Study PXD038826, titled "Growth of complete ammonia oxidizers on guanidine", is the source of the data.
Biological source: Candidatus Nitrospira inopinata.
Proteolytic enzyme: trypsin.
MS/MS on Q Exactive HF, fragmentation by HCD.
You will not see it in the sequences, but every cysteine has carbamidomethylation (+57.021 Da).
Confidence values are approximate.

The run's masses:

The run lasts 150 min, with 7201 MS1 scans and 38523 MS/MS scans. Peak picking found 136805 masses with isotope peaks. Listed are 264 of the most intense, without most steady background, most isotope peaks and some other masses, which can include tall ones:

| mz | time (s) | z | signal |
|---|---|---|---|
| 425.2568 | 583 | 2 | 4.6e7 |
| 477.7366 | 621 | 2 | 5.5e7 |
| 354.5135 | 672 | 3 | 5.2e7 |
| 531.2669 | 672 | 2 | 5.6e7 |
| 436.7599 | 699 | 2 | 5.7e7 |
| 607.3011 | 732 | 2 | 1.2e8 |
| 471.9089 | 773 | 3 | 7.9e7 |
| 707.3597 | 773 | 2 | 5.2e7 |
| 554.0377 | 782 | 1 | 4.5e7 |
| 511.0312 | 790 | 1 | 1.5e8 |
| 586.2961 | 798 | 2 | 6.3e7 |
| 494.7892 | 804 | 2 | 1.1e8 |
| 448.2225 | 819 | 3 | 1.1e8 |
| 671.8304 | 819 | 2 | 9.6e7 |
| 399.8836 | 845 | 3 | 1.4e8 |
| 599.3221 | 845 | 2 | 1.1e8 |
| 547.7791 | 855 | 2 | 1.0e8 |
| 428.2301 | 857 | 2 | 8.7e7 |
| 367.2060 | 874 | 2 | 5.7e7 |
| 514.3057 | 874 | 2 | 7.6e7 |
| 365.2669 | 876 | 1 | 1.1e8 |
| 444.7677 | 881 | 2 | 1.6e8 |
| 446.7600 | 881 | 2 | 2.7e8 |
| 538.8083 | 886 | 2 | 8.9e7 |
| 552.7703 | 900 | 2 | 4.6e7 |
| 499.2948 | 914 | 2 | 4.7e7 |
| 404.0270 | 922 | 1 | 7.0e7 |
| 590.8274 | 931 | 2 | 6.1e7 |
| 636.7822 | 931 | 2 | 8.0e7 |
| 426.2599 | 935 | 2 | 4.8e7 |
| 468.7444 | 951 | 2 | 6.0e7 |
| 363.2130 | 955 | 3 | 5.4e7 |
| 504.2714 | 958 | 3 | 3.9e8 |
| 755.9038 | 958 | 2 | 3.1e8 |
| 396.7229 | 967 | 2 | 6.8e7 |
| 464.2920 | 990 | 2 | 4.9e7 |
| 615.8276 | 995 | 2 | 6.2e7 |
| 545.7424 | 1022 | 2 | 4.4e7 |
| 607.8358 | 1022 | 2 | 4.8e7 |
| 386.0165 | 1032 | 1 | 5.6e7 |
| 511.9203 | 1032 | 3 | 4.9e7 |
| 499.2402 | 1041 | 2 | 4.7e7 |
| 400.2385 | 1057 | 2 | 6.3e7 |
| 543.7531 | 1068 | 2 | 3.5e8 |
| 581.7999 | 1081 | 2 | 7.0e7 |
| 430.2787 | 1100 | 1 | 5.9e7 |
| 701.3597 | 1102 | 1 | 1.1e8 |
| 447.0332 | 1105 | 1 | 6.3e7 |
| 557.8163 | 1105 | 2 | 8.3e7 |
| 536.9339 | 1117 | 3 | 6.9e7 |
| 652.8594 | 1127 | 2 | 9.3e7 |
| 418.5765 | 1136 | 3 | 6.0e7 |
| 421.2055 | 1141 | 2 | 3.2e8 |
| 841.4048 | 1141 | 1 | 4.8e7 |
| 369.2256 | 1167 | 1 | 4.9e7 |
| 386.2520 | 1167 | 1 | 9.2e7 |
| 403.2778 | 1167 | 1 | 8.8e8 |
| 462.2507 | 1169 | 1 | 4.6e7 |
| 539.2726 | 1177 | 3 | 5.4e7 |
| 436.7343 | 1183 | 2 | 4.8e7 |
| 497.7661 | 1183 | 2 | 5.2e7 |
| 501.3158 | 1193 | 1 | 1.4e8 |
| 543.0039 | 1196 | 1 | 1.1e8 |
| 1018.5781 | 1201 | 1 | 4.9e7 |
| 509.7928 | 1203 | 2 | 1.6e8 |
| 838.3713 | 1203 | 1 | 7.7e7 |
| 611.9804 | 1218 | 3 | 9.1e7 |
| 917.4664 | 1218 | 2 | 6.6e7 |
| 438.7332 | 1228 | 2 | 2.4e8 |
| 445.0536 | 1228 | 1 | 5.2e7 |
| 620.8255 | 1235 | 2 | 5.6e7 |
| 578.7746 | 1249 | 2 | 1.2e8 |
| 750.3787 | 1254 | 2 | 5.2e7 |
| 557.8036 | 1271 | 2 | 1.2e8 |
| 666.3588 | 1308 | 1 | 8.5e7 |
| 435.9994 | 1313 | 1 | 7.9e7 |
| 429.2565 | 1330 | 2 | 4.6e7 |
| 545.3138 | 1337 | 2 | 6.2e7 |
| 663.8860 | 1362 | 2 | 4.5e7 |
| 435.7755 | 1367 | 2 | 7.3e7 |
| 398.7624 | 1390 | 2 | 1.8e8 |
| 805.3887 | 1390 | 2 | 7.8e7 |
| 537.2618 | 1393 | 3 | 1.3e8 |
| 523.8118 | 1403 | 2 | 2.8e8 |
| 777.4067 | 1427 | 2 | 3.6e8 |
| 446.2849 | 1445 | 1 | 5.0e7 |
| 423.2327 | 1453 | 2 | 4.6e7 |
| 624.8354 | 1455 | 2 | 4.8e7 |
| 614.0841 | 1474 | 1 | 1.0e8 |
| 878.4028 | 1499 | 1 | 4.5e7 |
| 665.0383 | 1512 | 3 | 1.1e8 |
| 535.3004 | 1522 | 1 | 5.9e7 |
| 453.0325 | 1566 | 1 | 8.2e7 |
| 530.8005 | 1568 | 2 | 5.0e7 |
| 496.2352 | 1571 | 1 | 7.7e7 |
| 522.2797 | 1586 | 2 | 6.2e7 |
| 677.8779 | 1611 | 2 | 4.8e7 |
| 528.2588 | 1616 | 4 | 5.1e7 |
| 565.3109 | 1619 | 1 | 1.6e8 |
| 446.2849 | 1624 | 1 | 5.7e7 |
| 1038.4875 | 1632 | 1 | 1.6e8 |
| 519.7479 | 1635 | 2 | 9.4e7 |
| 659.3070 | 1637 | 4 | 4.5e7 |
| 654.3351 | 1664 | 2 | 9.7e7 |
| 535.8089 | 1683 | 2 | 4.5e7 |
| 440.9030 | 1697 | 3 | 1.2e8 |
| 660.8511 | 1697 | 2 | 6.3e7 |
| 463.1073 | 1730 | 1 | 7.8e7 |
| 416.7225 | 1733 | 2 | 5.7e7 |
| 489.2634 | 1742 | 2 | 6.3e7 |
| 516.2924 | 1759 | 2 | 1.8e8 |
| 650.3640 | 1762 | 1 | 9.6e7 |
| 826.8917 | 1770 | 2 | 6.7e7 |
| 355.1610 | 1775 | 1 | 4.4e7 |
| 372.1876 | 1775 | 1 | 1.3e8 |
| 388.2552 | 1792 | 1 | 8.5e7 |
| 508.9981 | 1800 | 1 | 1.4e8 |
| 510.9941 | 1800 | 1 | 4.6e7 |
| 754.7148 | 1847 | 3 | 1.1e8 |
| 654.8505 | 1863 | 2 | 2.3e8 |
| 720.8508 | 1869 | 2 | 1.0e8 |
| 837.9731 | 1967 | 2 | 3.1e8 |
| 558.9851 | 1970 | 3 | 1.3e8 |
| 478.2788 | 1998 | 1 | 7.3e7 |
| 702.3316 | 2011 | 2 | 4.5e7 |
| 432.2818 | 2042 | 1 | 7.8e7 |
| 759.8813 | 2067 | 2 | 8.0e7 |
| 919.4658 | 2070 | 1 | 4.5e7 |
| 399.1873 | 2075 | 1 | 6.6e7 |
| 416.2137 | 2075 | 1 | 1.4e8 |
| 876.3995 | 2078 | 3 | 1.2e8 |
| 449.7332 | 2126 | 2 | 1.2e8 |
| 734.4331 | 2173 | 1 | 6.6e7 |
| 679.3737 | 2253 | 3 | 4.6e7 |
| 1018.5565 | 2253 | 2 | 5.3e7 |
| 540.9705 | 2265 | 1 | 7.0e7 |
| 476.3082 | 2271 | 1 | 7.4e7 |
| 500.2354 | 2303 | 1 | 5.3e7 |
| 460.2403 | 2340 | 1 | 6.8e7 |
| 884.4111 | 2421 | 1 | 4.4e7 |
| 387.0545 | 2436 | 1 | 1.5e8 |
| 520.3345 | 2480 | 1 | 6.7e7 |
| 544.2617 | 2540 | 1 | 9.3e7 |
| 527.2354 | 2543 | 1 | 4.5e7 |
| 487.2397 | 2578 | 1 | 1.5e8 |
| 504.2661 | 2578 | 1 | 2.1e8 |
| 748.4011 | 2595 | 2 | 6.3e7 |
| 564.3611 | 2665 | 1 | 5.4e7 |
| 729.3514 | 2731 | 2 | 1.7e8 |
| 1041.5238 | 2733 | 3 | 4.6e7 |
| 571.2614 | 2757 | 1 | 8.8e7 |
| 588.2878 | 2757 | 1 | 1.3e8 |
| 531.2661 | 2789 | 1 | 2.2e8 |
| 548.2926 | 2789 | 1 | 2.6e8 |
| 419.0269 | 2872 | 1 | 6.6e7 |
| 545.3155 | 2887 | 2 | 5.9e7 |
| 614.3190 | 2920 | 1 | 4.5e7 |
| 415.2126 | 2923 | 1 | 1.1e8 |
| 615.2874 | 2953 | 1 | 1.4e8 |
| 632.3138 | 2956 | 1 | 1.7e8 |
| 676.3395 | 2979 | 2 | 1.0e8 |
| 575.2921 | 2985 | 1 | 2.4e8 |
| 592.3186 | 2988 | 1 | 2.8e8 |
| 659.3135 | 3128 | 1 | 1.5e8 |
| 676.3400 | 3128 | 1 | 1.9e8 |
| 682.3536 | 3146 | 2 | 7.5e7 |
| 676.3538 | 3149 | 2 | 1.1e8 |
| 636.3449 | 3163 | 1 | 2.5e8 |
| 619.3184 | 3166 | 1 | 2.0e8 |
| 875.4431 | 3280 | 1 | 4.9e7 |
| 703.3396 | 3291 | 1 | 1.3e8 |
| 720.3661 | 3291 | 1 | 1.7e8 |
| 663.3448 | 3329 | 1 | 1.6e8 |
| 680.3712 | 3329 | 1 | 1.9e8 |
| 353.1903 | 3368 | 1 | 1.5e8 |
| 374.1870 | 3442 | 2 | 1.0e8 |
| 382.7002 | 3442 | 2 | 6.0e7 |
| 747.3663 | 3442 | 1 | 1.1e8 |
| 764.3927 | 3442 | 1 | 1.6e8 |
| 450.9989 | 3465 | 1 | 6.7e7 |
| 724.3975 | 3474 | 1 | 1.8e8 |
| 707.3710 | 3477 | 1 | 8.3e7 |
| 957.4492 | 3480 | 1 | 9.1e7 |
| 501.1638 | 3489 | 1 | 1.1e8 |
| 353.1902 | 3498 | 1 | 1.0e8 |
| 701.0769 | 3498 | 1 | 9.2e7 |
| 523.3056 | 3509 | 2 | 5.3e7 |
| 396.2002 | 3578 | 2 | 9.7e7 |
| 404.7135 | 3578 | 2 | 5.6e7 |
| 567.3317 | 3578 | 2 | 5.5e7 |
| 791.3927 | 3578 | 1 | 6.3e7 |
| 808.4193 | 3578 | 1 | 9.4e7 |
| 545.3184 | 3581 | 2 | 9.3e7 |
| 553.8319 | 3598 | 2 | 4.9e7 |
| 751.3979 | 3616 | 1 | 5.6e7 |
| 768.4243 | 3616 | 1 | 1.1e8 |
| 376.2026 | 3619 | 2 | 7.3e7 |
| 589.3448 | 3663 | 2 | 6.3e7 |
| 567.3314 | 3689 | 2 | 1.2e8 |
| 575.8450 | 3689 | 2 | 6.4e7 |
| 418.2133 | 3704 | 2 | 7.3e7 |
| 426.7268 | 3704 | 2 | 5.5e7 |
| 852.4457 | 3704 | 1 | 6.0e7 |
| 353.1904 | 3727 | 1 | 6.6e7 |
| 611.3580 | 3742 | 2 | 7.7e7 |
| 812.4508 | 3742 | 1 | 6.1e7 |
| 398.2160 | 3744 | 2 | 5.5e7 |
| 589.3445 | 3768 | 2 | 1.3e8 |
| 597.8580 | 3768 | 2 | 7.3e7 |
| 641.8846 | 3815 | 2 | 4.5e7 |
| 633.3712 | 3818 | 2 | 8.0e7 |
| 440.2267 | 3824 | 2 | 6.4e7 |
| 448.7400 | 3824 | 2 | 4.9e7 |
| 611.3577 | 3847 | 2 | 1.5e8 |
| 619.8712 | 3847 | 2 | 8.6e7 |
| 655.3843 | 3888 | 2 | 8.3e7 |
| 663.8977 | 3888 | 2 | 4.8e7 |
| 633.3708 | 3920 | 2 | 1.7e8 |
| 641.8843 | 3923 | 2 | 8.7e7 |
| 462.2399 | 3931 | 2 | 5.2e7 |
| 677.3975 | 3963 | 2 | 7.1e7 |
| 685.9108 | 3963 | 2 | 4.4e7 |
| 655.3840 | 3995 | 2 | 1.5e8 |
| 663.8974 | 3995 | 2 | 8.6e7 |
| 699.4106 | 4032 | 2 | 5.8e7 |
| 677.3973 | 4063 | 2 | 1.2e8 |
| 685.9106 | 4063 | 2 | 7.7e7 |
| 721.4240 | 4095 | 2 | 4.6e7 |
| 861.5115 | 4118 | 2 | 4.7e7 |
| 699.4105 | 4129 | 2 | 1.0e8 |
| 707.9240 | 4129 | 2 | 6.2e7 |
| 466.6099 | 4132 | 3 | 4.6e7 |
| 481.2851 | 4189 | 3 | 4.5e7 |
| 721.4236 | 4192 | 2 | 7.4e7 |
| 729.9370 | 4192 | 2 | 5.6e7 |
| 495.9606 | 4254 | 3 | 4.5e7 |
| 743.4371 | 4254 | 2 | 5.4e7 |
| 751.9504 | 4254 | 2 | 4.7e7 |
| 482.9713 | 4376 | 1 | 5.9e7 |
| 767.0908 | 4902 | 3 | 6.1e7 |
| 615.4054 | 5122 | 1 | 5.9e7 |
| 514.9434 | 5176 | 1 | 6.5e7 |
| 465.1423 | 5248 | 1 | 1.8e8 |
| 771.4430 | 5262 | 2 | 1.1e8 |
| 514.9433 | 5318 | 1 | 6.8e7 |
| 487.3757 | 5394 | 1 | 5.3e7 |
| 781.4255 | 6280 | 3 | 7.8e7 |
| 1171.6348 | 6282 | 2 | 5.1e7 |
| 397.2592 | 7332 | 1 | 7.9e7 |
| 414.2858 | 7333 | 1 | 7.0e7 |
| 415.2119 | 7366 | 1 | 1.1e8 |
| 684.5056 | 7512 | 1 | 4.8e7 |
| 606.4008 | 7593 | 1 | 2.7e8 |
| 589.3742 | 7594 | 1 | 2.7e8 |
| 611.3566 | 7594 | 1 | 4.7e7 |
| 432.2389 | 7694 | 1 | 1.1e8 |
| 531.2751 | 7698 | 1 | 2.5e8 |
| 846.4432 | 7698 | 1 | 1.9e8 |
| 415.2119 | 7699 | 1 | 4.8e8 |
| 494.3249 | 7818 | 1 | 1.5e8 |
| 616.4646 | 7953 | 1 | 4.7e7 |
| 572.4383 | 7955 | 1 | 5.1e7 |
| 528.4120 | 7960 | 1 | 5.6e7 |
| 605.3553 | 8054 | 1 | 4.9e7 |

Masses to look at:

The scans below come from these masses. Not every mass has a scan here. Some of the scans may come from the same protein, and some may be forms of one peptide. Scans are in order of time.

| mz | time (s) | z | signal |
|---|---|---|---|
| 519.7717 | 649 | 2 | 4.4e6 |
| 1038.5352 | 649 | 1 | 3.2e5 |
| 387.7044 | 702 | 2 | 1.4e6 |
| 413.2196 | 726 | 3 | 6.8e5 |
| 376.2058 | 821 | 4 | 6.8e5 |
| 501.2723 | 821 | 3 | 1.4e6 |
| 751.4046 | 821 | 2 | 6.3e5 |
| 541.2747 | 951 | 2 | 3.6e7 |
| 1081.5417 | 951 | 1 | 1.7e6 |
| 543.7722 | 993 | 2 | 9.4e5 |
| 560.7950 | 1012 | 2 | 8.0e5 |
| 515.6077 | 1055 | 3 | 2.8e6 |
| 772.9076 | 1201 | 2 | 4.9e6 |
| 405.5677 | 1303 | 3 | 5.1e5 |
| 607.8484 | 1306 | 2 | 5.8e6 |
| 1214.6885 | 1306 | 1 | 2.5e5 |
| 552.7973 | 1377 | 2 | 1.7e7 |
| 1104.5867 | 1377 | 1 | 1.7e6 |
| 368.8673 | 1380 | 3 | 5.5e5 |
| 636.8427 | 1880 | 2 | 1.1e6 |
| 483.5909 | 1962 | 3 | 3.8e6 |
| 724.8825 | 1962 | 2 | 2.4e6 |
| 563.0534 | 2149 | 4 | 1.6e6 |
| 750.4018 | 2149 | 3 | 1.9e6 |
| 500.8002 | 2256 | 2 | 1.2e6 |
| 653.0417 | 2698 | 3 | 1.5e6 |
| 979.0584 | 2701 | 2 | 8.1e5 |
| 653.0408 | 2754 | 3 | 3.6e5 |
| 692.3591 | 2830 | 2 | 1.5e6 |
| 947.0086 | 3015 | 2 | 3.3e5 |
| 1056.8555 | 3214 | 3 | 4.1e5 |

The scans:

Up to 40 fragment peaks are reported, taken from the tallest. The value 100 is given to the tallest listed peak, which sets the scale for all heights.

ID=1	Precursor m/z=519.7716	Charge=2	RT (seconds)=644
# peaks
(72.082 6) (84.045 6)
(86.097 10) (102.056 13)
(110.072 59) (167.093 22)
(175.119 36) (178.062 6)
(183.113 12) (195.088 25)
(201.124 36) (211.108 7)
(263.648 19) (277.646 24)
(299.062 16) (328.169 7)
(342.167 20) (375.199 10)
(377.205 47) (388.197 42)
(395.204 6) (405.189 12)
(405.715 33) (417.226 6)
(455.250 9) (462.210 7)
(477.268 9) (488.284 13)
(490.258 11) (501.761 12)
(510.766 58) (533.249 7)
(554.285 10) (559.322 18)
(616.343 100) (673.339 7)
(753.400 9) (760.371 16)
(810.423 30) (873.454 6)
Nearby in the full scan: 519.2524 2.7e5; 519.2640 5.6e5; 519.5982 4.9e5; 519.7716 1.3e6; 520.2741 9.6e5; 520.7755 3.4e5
Rank 1: EVGHGALAER (almost certain, 99%)
Protein: Polyribonucleotide nucleotidyltransferase (pnp, A0A0S4KMU0, Candidatus Nitrospira)
Ions assigned:
| m/z | ion |
|---|---|
| 72.082 | immonium V |
| 84.045 | immonium E-H2O |
| 86.097 | immonium L/I |
| 102.056 | a1 |
| 110.072 | immonium H |
| 167.093 | internal-GH-CO |
| 175.119 | y1 |
| 195.088 | internal-GH |
| 201.124 | a2 |
| 211.108 | b2-H2O |
| 375.199 | y3 |
| 377.205 | y7++ |
| 405.189 | b4-H2O |
| 405.715 | y8++ |
| 455.250 | y9++ |
| 462.210 | b5-H2O |
| 488.284 | y4 |
| 510.766 | prec-H2O++ |
| 533.249 | b6-H2O |
| 559.322 | y5 |
| 616.343 | y6 |
| 753.400 | y7 |
| 810.423 | y8 |

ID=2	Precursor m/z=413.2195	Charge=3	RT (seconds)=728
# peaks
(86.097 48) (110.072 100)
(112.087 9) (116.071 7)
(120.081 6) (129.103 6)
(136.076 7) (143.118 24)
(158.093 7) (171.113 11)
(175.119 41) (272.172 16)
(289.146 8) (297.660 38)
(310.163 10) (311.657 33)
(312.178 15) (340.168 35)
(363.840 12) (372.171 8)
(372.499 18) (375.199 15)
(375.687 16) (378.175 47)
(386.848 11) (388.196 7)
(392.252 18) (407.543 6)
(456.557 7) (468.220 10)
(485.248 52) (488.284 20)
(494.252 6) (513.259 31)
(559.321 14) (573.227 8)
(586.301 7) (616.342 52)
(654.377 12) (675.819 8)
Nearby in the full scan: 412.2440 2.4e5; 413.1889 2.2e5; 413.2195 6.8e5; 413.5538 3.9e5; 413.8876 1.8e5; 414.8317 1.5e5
Relative to scan 1, the neutral mass is about 199.11 Da heavier. Shared peaks include scan 1's y1, y3, y4, y5 and y6.
Rank 1: [+43.0058]-REVGHGALAER (more likely than not, 80%)
Protein: Polyribonucleotide nucleotidyltransferase (pnp, A0A0S4KMU0, Candidatus Nitrospira), if the peptide is right
Ions assigned:
| m/z | ion |
|---|---|
| 86.097 | immonium L/I |
| 110.072 | immonium H |
| 112.087 | immonium R-NH3 |
| 158.093 | y1-NH3 |
| 175.119 | y1 |
| 311.657 | b5++ |
| 340.168 | b6++ |
| 375.199 | y3 |
| 375.687 | b7++ |
| 407.543 | prec-NH3+++ |
| 468.220 | b4-NH3 |
| 485.248 | b4 |
| 488.284 | y4 |
| 559.321 | y5 |
| 616.342 | y6 |

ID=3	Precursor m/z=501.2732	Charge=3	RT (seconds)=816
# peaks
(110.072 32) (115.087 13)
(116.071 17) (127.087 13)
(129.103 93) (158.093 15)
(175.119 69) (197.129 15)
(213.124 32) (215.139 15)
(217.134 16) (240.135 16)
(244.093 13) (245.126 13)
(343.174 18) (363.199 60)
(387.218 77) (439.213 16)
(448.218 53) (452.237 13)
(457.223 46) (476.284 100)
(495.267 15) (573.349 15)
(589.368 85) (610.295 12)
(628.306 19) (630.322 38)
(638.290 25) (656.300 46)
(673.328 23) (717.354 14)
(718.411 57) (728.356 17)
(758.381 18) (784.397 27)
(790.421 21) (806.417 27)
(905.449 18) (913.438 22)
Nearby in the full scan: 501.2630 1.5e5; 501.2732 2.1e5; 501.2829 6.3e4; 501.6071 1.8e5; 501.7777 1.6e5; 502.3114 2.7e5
Rank 1: EGRPSEKEILTSR (almost certain, 99%)
Protein: Polyribonucleotide nucleotidyltransferase (pnp, A0A0S4KMU0, Candidatus Nitrospira)
Ions assigned:
| m/z | ion |
|---|---|
| 158.093 | y1-NH3 |
| 175.119 | y1 |
| 197.129 | internal-LT-H2O |
| 215.139 | internal-LT |
| 245.126 | y2-NH3 |
| 343.174 | b3 |
| 363.199 | y3 |
| 387.218 | y10+++ |
| 448.218 | b8-H2O++ |
| 457.223 | b8++ |
| 476.284 | y4 |
| 495.267 | prec-H2O+++ |
| 589.368 | y5 |
| 628.306 | a6 |
| 638.290 | b6-H2O |
| 656.300 | b6 |
| 718.411 | y6 |
| 784.397 | b7 |
| 913.438 | b8 |

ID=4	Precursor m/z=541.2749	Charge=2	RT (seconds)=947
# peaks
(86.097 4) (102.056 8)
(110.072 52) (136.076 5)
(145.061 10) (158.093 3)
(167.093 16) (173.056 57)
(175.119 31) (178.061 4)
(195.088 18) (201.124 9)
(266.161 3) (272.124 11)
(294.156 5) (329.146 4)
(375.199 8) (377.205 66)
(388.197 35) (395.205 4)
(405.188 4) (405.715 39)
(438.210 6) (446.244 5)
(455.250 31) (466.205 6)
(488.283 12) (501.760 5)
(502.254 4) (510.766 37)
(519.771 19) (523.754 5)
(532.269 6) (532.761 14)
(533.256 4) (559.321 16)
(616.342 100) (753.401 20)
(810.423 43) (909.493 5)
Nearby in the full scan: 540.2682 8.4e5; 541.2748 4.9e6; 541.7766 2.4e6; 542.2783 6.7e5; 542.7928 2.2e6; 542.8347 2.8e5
Relative to scan 1, this peptide measures about 43.01 Da heavier. Shared peaks include scan 1's y4, y5, y6, y7, y7++, y8, y8++ and y9++.
Rank 1: [+43.0058]-EVGHGALAER (highly likely, 90%)
Protein: Polyribonucleotide nucleotidyltransferase (pnp, A0A0S4KMU0, Candidatus Nitrospira)
Ions assigned:
| m/z | ion |
|---|---|
| 86.097 | immonium L/I |
| 102.056 | immonium E |
| 110.072 | immonium H |
| 145.061 | a1 |
| 158.093 | y1-NH3 |
| 167.093 | internal-GH-CO |
| 173.056 | b1 |
| 175.119 | y1 |
| 195.088 | internal-GH |
| 272.124 | b2 |
| 294.156 | internal-VGH |
| 329.146 | b3 |
| 375.199 | y3 |
| 377.205 | y7++ |
| 405.715 | y8++ |
| 438.210 | a4 |
| 446.244 | y9-H2O++ |
| 455.250 | y9++ |
| 466.205 | b4 |
| 488.283 | y4 |
| 532.269 | prec-H2O++ |
| 532.761 | prec-NH3++ |
| 559.321 | y5 |
| 616.342 | y6 |
| 753.401 | y7 |
| 810.423 | y8 |
| 909.493 | y9 |

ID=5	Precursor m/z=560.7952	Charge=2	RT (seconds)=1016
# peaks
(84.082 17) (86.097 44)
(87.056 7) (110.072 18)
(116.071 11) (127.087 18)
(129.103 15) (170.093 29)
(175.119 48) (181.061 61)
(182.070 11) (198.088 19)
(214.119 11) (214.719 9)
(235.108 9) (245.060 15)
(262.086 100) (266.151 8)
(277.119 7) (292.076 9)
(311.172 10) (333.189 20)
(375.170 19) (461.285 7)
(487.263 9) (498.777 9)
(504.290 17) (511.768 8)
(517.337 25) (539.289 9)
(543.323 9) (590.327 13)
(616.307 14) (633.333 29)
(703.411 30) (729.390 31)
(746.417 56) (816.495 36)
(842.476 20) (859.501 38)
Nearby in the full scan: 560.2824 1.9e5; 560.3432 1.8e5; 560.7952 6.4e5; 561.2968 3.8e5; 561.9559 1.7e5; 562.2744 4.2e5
Rank 1: NM[+15.9949]ILEK[+43.0058]GTR (highly likely, 90%)
Protein: Polyribonucleotide nucleotidyltransferase (pnp, A0A0S4KMU0, Candidatus Nitrospira)
Ions assigned:
| m/z | ion |
|---|---|
| 86.097 | immonium L/I |
| 87.056 | a1 |
| 175.119 | y1 |
| 198.088 | b2-CH4SO |
| 245.060 | b2-NH3 |
| 262.086 | b2 |
| 311.172 | b3-CH4SO |
| 333.189 | y3 |
| 375.170 | b3 |
| 487.263 | y4-NH3 |
| 504.290 | y4 |
| 616.307 | y5-NH3 |
| 633.333 | y5 |
| 729.390 | y6-NH3 |
| 746.417 | y6 |
| 842.476 | y7-NH3 |
| 859.501 | y7 |

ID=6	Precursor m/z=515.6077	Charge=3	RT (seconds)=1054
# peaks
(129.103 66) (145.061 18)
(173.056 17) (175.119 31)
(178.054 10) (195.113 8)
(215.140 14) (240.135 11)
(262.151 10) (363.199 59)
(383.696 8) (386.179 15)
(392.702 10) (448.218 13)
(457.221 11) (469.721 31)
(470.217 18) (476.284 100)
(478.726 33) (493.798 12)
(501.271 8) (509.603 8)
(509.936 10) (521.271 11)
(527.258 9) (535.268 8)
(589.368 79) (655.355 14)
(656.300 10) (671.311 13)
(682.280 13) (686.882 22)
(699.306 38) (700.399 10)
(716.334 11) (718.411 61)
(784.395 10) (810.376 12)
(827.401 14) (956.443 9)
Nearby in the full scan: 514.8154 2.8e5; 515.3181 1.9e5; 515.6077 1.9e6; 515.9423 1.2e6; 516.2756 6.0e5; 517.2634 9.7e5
Against scan 3, this peptide measures about 43.00 Da heavier. Recurring here: scan 3's y1, y3, y4, y5 and y6. Moved by the same mass, divided by the ion's charge: that scan's b3 to 386.179, b6 to 699.306, b7 to 827.401, b8 to 956.443, b8++ to 478.726.
Rank 1: [+43.0058]-EGRPSEKEILTSR (highly likely, 90%)
Protein: Polyribonucleotide nucleotidyltransferase (pnp, A0A0S4KMU0, Candidatus Nitrospira)
Ions assigned:
| m/z | ion |
|---|---|
| 145.061 | a1 |
| 173.056 | b1 |
| 175.119 | y1 |
| 215.140 | internal-LT |
| 262.151 | y2 |
| 363.199 | y3 |
| 386.179 | b3 |
| 469.721 | b8-H2O++ |
| 470.217 | b8-NH3++ |
| 476.284 | y4 |
| 478.726 | b8++ |
| 509.603 | prec-H2O+++ |
| 509.936 | prec-NH3+++ |
| 535.268 | b9++ |
| 589.368 | y5 |
| 671.311 | a6 |
| 682.280 | b6-NH3 |
| 686.882 | y12++ |
| 699.306 | b6 |
| 700.399 | y6-H2O |
| 718.411 | y6 |
| 810.376 | b7-NH3 |
| 827.401 | b7 |
| 956.443 | b8 |

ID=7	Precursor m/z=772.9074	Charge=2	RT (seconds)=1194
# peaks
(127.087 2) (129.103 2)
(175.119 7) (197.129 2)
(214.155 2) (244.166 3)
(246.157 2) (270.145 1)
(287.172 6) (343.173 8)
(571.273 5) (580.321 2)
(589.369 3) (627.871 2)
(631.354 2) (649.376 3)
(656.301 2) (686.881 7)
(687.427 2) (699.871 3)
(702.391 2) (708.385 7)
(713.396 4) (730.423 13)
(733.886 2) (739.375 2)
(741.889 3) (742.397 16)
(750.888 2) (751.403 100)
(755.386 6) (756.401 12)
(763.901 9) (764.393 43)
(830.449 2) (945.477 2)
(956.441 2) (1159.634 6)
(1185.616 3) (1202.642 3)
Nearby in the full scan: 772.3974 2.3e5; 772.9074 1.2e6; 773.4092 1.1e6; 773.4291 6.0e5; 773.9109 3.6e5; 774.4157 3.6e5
Rank 1: EGRPSEK[+43.0058]EILTSR (about even, 40%)
Protein: Polyribonucleotide nucleotidyltransferase (pnp, A0A0S4KMU0, Candidatus Nitrospira), if the peptide is right
Ions assigned:
| m/z | ion |
|---|---|
| 175.119 | y1 |
| 343.173 | b3 |
| 589.369 | y5 |
| 656.301 | b6 |
| 699.871 | y12-NH3++ |
| 708.385 | y12++ |
| 763.901 | prec-H2O++ |
| 764.393 | prec-NH3++ |
| 956.441 | b8 |
| 1185.616 | y10-NH3 |
| 1202.642 | y10 |

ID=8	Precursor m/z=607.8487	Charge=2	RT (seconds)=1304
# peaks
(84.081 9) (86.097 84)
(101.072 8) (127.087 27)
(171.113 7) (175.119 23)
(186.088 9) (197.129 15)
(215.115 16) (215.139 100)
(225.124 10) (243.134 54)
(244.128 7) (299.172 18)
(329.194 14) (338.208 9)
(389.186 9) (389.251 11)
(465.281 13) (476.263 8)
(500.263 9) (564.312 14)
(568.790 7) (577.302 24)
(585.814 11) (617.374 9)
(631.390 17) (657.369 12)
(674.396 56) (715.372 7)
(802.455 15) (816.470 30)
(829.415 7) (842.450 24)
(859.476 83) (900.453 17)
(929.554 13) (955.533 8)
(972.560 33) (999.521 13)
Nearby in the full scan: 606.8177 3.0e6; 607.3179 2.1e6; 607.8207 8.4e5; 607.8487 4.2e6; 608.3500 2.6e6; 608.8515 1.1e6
Rank 1: EIIGQGGK[+43.0058]TIR (highly likely, 90%)
Protein: Polyribonucleotide nucleotidyltransferase (pnp, A0A0S4KMU0, Candidatus Nitrospira)
Ions assigned:
| m/z | ion |
|---|---|
| 86.097 | immonium L/I |
| 101.072 | immonium Q |
| 171.113 | internal-IG |
| 175.119 | y1 |
| 186.088 | internal-GQ |
| 215.139 | a2 |
| 225.124 | b2-H2O |
| 243.134 | b2 |
| 299.172 | internal-IGQ |
| 338.208 | b3-H2O |
| 389.251 | y3 |
| 617.374 | y5 |
| 657.369 | y6-NH3 |
| 674.396 | y6 |
| 802.455 | y7 |
| 842.450 | y8-NH3 |
| 859.476 | y8 |
| 955.533 | y9-NH3 |
| 972.560 | y9 |

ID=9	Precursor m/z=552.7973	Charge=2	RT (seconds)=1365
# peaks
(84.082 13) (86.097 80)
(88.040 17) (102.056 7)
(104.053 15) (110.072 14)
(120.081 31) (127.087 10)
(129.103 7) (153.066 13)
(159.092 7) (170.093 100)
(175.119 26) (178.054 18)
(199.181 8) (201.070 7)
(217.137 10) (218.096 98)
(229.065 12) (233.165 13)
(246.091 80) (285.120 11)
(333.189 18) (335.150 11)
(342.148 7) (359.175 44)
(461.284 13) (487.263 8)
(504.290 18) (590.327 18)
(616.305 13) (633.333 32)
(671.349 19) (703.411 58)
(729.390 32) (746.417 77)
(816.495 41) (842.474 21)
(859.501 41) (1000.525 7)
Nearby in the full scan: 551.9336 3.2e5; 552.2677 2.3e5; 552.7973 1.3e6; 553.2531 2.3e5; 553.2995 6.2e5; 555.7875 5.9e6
Against scan 5, the neutral mass is about 16.00 Da lighter. Recurring here: scan 5's y1, y3, y4, y5, y6 and y7. Moved by the same mass: that scan's b2 to 246.091, b3 to 359.175.
Rank 1: NMILEK[+43.0058]GTR (highly likely, 90%)
Protein: Polyribonucleotide nucleotidyltransferase (pnp, A0A0S4KMU0, Candidatus Nitrospira)
Ions assigned:
| m/z | ion |
|---|---|
| 86.097 | immonium L/I |
| 102.056 | immonium E |
| 104.053 | immonium M |
| 175.119 | y1 |
| 218.096 | a2 |
| 229.065 | b2-NH3 |
| 246.091 | b2 |
| 333.189 | y3 |
| 342.148 | b3-NH3 |
| 359.175 | b3 |
| 487.263 | y4-NH3 |
| 504.290 | y4 |
| 616.305 | y5-NH3 |
| 633.333 | y5 |
| 729.390 | y6-NH3 |
| 746.417 | y6 |
| 842.474 | y7-NH3 |
| 859.501 | y7 |

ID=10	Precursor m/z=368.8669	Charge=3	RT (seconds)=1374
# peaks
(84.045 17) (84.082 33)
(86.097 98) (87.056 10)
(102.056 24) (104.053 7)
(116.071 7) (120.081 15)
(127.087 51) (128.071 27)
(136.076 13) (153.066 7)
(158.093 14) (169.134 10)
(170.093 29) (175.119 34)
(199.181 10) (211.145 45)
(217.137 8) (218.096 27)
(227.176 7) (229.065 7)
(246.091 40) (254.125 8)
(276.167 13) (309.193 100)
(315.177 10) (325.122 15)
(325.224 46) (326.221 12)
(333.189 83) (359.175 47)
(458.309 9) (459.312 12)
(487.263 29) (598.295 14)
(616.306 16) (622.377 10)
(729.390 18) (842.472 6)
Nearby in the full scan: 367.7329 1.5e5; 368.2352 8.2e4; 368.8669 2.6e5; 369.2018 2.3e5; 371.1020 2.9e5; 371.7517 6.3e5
Same neutral mass as scan 9, in a different charge state and at about the same time. Shared peaks include that scan's b2, b3, y1 and y3.
Rank 1: NMILEK[+43.0058]GTR (highly likely, 90%)
Protein: Polyribonucleotide nucleotidyltransferase (pnp, A0A0S4KMU0, Candidatus Nitrospira)
Ions assigned:
| m/z | ion |
|---|---|
| 84.045 | immonium E-H2O |
| 86.097 | immonium L/I |
| 87.056 | a1 |
| 102.056 | immonium E |
| 104.053 | immonium M |
| 158.093 | y1-NH3 |
| 175.119 | y1 |
| 199.181 | internal-IL-CO |
| 218.096 | a2 |
| 227.176 | internal-IL |
| 229.065 | b2-NH3 |
| 246.091 | b2 |
| 276.167 | y2 |
| 315.177 | y3-H2O |
| 333.189 | y3 |
| 359.175 | b3 |
| 487.263 | y4-NH3 |
| 616.306 | y5-NH3 |
| 729.390 | y6-NH3 |
| 842.472 | y7-NH3 |

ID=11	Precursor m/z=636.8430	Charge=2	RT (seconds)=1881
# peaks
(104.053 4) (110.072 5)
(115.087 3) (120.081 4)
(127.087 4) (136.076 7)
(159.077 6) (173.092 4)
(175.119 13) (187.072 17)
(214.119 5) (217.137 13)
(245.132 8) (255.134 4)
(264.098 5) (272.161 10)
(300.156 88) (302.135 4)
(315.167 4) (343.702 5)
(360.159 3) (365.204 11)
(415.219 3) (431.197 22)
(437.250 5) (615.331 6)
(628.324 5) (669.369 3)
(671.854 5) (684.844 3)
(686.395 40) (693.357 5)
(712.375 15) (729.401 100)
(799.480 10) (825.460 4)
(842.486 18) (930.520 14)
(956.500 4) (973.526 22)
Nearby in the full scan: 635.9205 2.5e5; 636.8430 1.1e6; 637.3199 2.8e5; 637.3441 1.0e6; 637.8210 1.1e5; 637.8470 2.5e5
Rank 1: DAIMIPNK[+43.0058]TAR (highly likely, 85%)
Protein: Polyribonucleotide nucleotidyltransferase (pnp, A0A0S4KMU0, Candidatus Nitrospira)
Ions assigned:
| m/z | ion |
|---|---|
| 104.053 | immonium M |
| 159.077 | a2 |
| 173.092 | internal-TA |
| 175.119 | y1 |
| 187.072 | b2 |
| 217.137 | internal-IM-CO |
| 245.132 | internal-IM |
| 272.161 | a3 |
| 300.156 | b3 |
| 365.204 | y6++ |
| 431.197 | b4 |
| 628.324 | prec-NH3++ |
| 712.375 | y6-NH3 |
| 729.401 | y6 |
| 825.460 | y7-NH3 |
| 842.486 | y7 |
| 956.500 | y8-NH3 |
| 973.526 | y8 |

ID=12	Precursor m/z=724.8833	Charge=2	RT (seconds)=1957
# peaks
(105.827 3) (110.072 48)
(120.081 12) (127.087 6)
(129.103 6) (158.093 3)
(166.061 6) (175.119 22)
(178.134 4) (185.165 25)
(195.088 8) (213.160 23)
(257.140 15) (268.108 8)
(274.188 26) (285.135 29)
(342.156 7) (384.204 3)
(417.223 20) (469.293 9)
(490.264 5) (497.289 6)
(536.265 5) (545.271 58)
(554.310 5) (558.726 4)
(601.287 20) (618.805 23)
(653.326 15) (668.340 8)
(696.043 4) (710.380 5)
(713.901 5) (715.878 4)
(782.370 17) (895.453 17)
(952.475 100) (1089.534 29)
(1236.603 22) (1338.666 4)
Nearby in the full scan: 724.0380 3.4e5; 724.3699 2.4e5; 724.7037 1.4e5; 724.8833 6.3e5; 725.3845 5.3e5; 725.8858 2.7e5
Rank 1: IVFHGLEYSEVR (almost certain, 99%)
Protein: Polyribonucleotide nucleotidyltransferase (pnp, A0A0S4KMU0, Candidatus Nitrospira)
Ions assigned:
| m/z | ion |
|---|---|
| 110.072 | immonium H |
| 120.081 | immonium F |
| 158.093 | y1-NH3 |
| 175.119 | y1 |
| 185.165 | a2 |
| 195.088 | internal-HG |
| 213.160 | b2 |
| 257.140 | internal-FH-CO |
| 274.188 | y2 |
| 285.135 | internal-FH |
| 342.156 | internal-FHG |
| 384.204 | internal-VFH |
| 469.293 | a4 |
| 490.264 | y4 |
| 497.289 | b4 |
| 536.265 | y9-H2O++ |
| 545.271 | y9++ |
| 554.310 | b5 |
| 618.805 | y10++ |
| 653.326 | y5 |
| 668.340 | y11++ |
| 715.878 | prec-H2O++ |
| 782.370 | y6 |
| 895.453 | y7 |
| 952.475 | y8 |
| 1089.534 | y9 |
| 1236.603 | y10 |

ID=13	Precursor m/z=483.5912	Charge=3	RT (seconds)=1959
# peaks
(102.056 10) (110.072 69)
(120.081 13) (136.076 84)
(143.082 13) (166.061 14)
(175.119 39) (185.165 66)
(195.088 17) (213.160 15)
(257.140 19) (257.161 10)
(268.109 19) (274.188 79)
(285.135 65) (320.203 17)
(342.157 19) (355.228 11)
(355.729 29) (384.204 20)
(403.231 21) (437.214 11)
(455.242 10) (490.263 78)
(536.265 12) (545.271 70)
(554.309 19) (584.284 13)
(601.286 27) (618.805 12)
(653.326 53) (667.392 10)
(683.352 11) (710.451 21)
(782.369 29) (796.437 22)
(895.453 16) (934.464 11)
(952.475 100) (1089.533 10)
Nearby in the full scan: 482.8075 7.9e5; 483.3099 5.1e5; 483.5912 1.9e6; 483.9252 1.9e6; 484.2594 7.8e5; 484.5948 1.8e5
Same neutral mass as scan 12, at another charge and at about the same time. The peaks in common include that scan's y4, y5, y6, y7, y8, y9, y9++ and y10++.
Rank 1: IVFHGLEYSEVR (almost certain, 99%)
Protein: Polyribonucleotide nucleotidyltransferase (pnp, A0A0S4KMU0, Candidatus Nitrospira)
Ions assigned:
| m/z | ion |
|---|---|
| 102.056 | immonium E |
| 110.072 | immonium H |
| 120.081 | immonium F |
| 136.076 | immonium Y |
| 175.119 | y1 |
| 185.165 | a2 |
| 195.088 | internal-HG |
| 213.160 | b2 |
| 257.140 | internal-FH-CO |
| 257.161 | y2-NH3 |
| 274.188 | y2 |
| 285.135 | internal-FH |
| 342.157 | internal-FHG |
| 384.204 | internal-VFH |
| 403.231 | y3 |
| 437.214 | internal-HGLE |
| 455.242 | internal-FHGL |
| 490.263 | y4 |
| 536.265 | y9-H2O++ |
| 545.271 | y9++ |
| 554.309 | b5 |
| 618.805 | y10++ |
| 653.326 | y5 |
| 667.392 | b6 |
| 782.369 | y6 |
| 796.437 | b7 |
| 895.453 | y7 |
| 934.464 | y8-H2O |
| 952.475 | y8 |
| 1089.533 | y9 |

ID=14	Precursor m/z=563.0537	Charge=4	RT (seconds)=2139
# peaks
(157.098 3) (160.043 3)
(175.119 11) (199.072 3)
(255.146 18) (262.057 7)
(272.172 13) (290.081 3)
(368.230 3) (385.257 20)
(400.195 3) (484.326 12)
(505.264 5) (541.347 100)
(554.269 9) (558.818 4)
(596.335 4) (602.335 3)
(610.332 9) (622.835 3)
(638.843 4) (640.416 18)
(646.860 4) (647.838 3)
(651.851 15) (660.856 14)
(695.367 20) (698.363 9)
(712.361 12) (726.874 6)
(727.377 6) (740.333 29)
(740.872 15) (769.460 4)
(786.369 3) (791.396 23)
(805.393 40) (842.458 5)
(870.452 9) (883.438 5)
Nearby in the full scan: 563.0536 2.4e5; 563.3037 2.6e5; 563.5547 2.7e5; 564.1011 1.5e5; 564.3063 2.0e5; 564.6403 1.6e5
Rank 1: ADGRGPADIRPITCEVGVLPR (almost certain, 99%)
Protein: Polyribonucleotide nucleotidyltransferase (pnp, A0A0S4KMU0, Candidatus Nitrospira)
Ions assigned:
| m/z | ion |
|---|---|
| 157.098 | internal-VG |
| 175.119 | y1 |
| 255.146 | y2-NH3 |
| 272.172 | y2 |
| 290.081 | internal-CE |
| 368.230 | y3-NH3 |
| 385.257 | y3 |
| 400.195 | b4 |
| 484.326 | y4 |
| 505.264 | b10++ |
| 541.347 | y5 |
| 554.269 | b6 |
| 610.332 | b12++ |
| 640.416 | y6 |
| 651.851 | b13-H2O++ |
| 660.856 | b13++ |
| 740.333 | b8 |
| 740.872 | b14++ |
| 769.460 | y7 |
| 805.393 | b15++ |
| 883.438 | b17++ |

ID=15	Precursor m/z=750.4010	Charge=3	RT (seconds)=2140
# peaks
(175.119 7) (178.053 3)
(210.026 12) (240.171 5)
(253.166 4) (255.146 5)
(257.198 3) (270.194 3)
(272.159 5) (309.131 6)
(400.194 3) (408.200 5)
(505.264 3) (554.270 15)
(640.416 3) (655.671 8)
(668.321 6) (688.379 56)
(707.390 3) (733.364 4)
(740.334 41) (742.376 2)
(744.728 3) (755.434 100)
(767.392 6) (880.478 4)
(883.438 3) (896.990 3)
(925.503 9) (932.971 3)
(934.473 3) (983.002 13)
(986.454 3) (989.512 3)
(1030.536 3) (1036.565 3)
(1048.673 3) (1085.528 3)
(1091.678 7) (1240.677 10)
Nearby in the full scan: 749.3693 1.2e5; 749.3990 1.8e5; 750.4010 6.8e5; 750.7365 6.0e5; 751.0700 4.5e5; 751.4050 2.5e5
The same neutral mass as scan 14, in a different charge state and at about the same time. The peaks in common include that scan's b4, b6, b8, b10++, b17++, y1 and y6.
Rank 1: ADGRGPADIRPITCEVGVLPR (almost certain, 99%)
Protein: Polyribonucleotide nucleotidyltransferase (pnp, A0A0S4KMU0, Candidatus Nitrospira)
Ions assigned:
| m/z | ion |
|---|---|
| 175.119 | y1 |
| 255.146 | y2-NH3 |
| 270.194 | internal-IR |
| 400.194 | b4 |
| 505.264 | b10++ |
| 554.270 | b6 |
| 640.416 | y6 |
| 688.379 | y19+++ |
| 740.334 | b8 |
| 744.728 | prec-NH3+++ |
| 755.434 | y13++ |
| 883.438 | b17++ |
| 896.990 | y16++ |
| 925.503 | y17++ |
| 932.971 | b18++ |
| 989.512 | b19++ |
| 1030.536 | y9 |
| 1240.677 | y11 |

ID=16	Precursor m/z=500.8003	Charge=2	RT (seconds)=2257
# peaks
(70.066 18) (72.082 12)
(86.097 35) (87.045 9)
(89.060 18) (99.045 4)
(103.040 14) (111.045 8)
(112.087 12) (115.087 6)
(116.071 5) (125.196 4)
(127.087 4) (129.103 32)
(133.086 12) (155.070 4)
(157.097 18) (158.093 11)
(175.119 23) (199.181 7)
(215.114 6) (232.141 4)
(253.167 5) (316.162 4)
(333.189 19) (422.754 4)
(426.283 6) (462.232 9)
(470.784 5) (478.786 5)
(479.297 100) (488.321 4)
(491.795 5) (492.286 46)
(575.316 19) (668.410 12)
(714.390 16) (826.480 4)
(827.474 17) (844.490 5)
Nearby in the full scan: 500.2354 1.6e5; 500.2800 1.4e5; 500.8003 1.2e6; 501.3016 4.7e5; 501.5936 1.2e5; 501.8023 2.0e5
Rank 1: [+43.0058]-ILRLETGR (highly likely, 90%)
Protein: Polyribonucleotide nucleotidyltransferase (pnp, A0A0S4KMU0, Candidatus Nitrospira)
Ions assigned:
| m/z | ion |
|---|---|
| 86.097 | immonium L/I |
| 112.087 | immonium R-NH3 |
| 129.103 | a1 |
| 157.097 | b1 |
| 158.093 | y1-NH3 |
| 175.119 | y1 |
| 215.114 | y2-NH3 |
| 232.141 | y2 |
| 316.162 | y3-NH3 |
| 333.189 | y3 |
| 422.754 | y7++ |
| 426.283 | b3 |
| 462.232 | y4 |
| 491.795 | prec-H2O++ |
| 492.286 | prec-NH3++ |
| 575.316 | y5 |
| 668.410 | b5 |
| 714.390 | y6-NH3 |
| 826.480 | b7 |
| 827.474 | y7-NH3 |

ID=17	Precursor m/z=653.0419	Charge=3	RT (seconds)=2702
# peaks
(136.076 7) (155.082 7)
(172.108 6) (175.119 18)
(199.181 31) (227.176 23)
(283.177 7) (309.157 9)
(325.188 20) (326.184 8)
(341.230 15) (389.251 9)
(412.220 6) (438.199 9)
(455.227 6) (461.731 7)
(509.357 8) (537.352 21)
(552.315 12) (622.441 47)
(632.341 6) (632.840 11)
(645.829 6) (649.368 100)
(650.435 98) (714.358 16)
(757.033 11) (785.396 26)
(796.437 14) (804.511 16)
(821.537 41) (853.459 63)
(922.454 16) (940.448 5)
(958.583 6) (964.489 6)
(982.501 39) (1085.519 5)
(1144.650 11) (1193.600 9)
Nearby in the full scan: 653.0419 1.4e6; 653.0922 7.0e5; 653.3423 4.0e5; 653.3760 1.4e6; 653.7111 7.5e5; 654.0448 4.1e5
Rank 1: ALRPVIPGK[+43.0058]EGFPYTLR (highly likely, 90%)
Protein: Polyribonucleotide nucleotidyltransferase (pnp, A0A0S4KMU0, Candidatus Nitrospira)
Ions assigned:
| m/z | ion |
|---|---|
| 136.076 | immonium Y |
| 155.082 | internal-PG |
| 175.119 | y1 |
| 325.188 | y5++ |
| 326.184 | internal-PGK[+43.0058] |
| 341.230 | b3 |
| 389.251 | y3 |
| 455.227 | internal-PGK[+43.0058]E |
| 509.357 | a5 |
| 537.352 | b5 |
| 552.315 | y4 |
| 622.441 | a6 |
| 632.341 | y5-NH3 |
| 645.829 | y11-NH3++ |
| 649.368 | y5 |
| 650.435 | b6 |
| 796.437 | y6 |
| 804.511 | b8 |
| 853.459 | y7 |
| 958.583 | b9-NH3 |
| 964.489 | y8-H2O |
| 982.501 | y8 |
| 1144.650 | b11-NH3 |
| 1193.600 | y10-NH3 |

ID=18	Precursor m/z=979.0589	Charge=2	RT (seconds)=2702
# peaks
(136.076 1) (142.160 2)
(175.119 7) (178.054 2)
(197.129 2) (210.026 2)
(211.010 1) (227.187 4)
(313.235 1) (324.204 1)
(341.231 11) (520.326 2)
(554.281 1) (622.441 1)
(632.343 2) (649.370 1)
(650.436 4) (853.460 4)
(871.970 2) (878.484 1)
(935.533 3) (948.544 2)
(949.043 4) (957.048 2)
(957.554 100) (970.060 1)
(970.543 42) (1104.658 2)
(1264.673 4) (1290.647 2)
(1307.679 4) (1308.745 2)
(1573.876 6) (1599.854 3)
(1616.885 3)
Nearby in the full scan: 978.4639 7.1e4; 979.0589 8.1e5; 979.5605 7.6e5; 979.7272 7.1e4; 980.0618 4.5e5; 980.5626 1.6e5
Rank 1: ALRPVIPGK[+43.0058]EGFPYTLR (about even, 40%)
Protein: Polyribonucleotide nucleotidyltransferase (pnp, A0A0S4KMU0, Candidatus Nitrospira), if the peptide is right
Ions assigned:
| m/z | ion |
|---|---|
| 136.076 | immonium Y |
| 175.119 | y1 |
| 197.129 | internal-PV |
| 313.235 | a3 |
| 324.204 | b3-NH3 |
| 341.231 | b3 |
| 520.326 | b5-NH3 |
| 622.441 | a6 |
| 632.343 | y5-NH3 |
| 649.370 | y5 |
| 650.436 | b6 |
| 853.460 | y7 |
| 878.484 | y15-NH3++ |
| 970.060 | prec-H2O++ |
| 970.543 | prec-NH3++ |
| 1104.658 | b10 |
| 1290.647 | y11-NH3 |
| 1307.679 | y11 |
| 1308.745 | b12 |
| 1599.854 | y14-NH3 |
| 1616.885 | y14 |

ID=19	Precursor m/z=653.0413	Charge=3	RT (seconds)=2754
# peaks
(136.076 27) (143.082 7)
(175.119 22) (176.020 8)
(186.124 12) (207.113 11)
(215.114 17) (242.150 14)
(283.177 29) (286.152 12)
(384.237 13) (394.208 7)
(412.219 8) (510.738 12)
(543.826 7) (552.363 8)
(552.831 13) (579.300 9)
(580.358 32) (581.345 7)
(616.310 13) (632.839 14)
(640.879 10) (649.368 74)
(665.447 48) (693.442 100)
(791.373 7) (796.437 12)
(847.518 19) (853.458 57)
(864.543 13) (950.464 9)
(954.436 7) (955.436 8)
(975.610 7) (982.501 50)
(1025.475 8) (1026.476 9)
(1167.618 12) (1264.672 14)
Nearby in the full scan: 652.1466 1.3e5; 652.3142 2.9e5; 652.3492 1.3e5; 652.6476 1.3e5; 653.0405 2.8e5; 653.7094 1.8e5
Same precursor as scan 17. A modification may sit on another residue here, which would move the fragments between the two sites. Recurring here: scan 17's y1, y5, y6, y7 and y8.
Rank 1: [+43.0058]-ALRPVIPGKEGFPYTLR (highly likely, 85%)
Protein: Polyribonucleotide nucleotidyltransferase (pnp, A0A0S4KMU0, Candidatus Nitrospira)
Ions assigned:
| m/z | ion |
|---|---|
| 136.076 | immonium Y |
| 175.119 | y1 |
| 186.124 | y3-H2O++ |
| 283.177 | internal-PGK |
| 384.237 | b3 |
| 412.219 | internal-PGKE |
| 543.826 | b10-H2O++ |
| 552.363 | a5 |
| 552.831 | b10++ |
| 580.358 | b5 |
| 581.345 | b11++ |
| 616.310 | internal-PGKEGF |
| 632.839 | y11++ |
| 649.368 | y5 |
| 665.447 | a6 |
| 693.442 | b6 |
| 796.437 | y6 |
| 847.518 | b8 |
| 853.458 | y7 |
| 975.610 | b9 |
| 982.501 | y8 |
| 1167.618 | y10 |
| 1264.672 | y11 |

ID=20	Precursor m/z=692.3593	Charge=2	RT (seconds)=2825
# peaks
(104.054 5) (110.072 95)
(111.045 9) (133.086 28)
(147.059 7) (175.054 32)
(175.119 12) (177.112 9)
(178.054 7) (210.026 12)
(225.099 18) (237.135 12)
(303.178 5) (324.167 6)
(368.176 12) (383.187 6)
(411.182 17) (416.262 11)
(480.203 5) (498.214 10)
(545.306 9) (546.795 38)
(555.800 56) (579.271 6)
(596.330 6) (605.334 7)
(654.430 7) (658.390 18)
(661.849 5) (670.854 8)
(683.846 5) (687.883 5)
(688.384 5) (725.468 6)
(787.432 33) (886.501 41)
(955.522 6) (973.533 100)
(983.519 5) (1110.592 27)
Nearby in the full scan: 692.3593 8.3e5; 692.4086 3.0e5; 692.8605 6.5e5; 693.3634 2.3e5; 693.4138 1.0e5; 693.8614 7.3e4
Rank 1: [+43.0058]-MVHSVEIEIAGR (highly likely, 90%)
Protein: Polyribonucleotide nucleotidyltransferase (pnp, A0A0S4KMU0, Candidatus Nitrospira)
Ions assigned:
| m/z | ion |
|---|---|
| 104.054 | immonium M |
| 110.072 | immonium H |
| 147.059 | a1 |
| 175.054 | b1 |
| 175.119 | y1 |
| 225.099 | internal-HS |
| 237.135 | internal-VH |
| 303.178 | y3 |
| 324.167 | internal-VHS |
| 383.187 | a3 |
| 411.182 | b3 |
| 416.262 | y4 |
| 480.203 | b4-H2O |
| 498.214 | b4 |
| 545.306 | y5 |
| 546.795 | y10-H2O++ |
| 555.800 | y10++ |
| 579.271 | b5-H2O |
| 596.330 | y11-H2O++ |
| 605.334 | y11++ |
| 658.390 | y6 |
| 683.846 | prec-NH3++ |
| 787.432 | y7 |
| 886.501 | y8 |
| 955.522 | y9-H2O |
| 973.533 | y9 |
| 1110.592 | y10 |

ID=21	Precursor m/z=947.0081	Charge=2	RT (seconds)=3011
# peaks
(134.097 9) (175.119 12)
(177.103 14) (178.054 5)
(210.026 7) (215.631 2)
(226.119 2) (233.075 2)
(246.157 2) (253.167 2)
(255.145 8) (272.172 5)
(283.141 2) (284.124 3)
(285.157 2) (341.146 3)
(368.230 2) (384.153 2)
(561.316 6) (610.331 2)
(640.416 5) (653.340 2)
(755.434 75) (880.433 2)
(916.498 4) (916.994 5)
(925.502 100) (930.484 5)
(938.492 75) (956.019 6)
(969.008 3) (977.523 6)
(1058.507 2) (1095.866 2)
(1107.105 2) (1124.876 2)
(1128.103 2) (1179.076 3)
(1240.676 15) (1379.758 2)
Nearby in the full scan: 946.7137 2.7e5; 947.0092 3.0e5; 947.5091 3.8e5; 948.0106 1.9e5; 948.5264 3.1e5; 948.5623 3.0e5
Rank 1: [+43.0058]-GPADIRPITCEVGVLPR (less likely, 30%)
Protein: Polyribonucleotide nucleotidyltransferase (pnp, A0A0S4KMU0, Candidatus Nitrospira), if the peptide is right
Ions assigned:
| m/z | ion |
|---|---|
| 175.119 | y1 |
| 255.145 | y2-NH3 |
| 272.172 | y2 |
| 284.124 | internal-PAD |
| 368.230 | y3-NH3 |
| 384.153 | b4 |
| 640.416 | y6 |
| 653.340 | b6 |
| 755.434 | y13++ |
| 938.492 | prec-NH3++ |
| 1240.676 | y11 |
| 1379.758 | y12-NH3 |

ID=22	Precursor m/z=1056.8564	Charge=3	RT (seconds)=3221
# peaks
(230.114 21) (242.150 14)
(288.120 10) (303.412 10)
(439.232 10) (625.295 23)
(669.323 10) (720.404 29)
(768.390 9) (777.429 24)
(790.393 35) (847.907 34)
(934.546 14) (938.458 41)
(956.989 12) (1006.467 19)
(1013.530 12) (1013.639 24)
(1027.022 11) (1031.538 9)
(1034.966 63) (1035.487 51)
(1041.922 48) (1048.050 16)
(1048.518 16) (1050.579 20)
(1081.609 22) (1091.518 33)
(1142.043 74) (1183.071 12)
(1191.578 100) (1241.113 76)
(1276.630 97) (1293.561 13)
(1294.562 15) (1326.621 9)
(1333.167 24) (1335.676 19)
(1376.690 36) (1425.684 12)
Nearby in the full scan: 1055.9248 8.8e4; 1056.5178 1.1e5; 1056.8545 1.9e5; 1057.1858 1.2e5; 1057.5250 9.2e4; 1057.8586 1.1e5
Rank 1: GETQSLAVVTLGTTDDEQRIDALEGEYTR isolated at M+1 (almost certain, 99%)
Protein: Polyribonucleotide nucleotidyltransferase (pnp, A0A0S4KMU0, Candidatus Nitrospira)
Ions assigned:
| m/z | ion |
|---|---|
| 230.114 | internal-TQ |
| 288.120 | b3 |
| 439.232 | y3 |
| 625.295 | y5 |
| 669.323 | b7-H2O |
| 768.390 | b8-H2O |
| 790.393 | y13++ |
| 847.907 | y14++ |
| 938.458 | y8 |
| 1006.467 | y17++ |
| 1091.518 | y19++ |
| 1142.043 | y20++ |
| 1183.071 | y21-NH3++ |
| 1191.578 | y21++ |
| 1241.113 | y22++ |
| 1276.630 | y23++ |
| 1333.167 | y24++ |
| 1376.690 | y25++ |

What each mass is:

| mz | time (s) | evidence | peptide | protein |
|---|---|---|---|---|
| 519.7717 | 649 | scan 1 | EVGHGALAER | pnp |
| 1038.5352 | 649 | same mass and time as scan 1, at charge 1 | EVGHGALAER | pnp |
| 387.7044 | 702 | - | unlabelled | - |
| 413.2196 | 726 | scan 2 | [+43.0058]-REVGHGALAER (uncertain) | pnp, if the peptide is right |
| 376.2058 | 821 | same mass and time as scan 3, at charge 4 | EGRPSEKEILTSR | pnp |
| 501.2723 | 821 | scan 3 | EGRPSEKEILTSR | pnp |
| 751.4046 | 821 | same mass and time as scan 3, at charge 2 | EGRPSEKEILTSR | pnp |
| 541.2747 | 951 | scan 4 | [+43.0058]-EVGHGALAER | pnp |
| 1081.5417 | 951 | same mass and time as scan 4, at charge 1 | [+43.0058]-EVGHGALAER | pnp |
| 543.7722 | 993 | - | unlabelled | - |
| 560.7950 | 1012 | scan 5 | NM[+15.9949]ILEK[+43.0058]GTR | pnp |
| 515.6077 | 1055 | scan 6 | [+43.0058]-EGRPSEKEILTSR | pnp |
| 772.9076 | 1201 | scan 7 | EGRPSEK[+43.0058]EILTSR (only a guess) | pnp, if the peptide is right |
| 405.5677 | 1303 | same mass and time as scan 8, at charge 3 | EIIGQGGK[+43.0058]TIR | pnp |
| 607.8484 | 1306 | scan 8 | EIIGQGGK[+43.0058]TIR | pnp |
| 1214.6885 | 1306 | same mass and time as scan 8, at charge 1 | EIIGQGGK[+43.0058]TIR | pnp |
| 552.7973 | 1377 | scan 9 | NMILEK[+43.0058]GTR | pnp |
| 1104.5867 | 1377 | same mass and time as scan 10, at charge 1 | NMILEK[+43.0058]GTR | pnp |
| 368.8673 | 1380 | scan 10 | NMILEK[+43.0058]GTR | pnp |
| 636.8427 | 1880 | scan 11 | DAIMIPNK[+43.0058]TAR | pnp |
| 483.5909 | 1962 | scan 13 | IVFHGLEYSEVR | pnp |
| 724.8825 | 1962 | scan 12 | IVFHGLEYSEVR | pnp |
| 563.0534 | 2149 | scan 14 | ADGRGPADIRPITCEVGVLPR | pnp |
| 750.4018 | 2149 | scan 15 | ADGRGPADIRPITCEVGVLPR | pnp |
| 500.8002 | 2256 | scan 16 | [+43.0058]-ILRLETGR | pnp |
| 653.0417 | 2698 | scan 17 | ALRPVIPGK[+43.0058]EGFPYTLR | pnp |
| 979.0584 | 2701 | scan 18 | ALRPVIPGK[+43.0058]EGFPYTLR (only a guess) | pnp, if the peptide is right |
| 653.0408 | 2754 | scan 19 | [+43.0058]-ALRPVIPGKEGFPYTLR | pnp |
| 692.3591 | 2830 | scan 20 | [+43.0058]-MVHSVEIEIAGR | pnp |
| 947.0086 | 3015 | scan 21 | [+43.0058]-GPADIRPITCEVGVLPR (only a guess) | pnp, if the peptide is right |
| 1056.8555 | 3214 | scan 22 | GETQSLAVVTLGTTDDEQRIDALEGEYTR isolated at M+1 | pnp |

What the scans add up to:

- Scans 1, 3, 4, 5, 6, 8, 9, 10, 11, 12, 13, 14, 15, 16, 17, 19, 20 and 22: 11 peptides of Polyribonucleotide nucleotidyltransferase (pnp, A0A0S4KMU0, Candidatus Nitrospira). These scans cover residues 1-20, 79-91, 254-264, 293-334, 344-372, 398-424 and 565-575 of its 703 residues. Scans 2, 7, 18 and 21 may belong here too.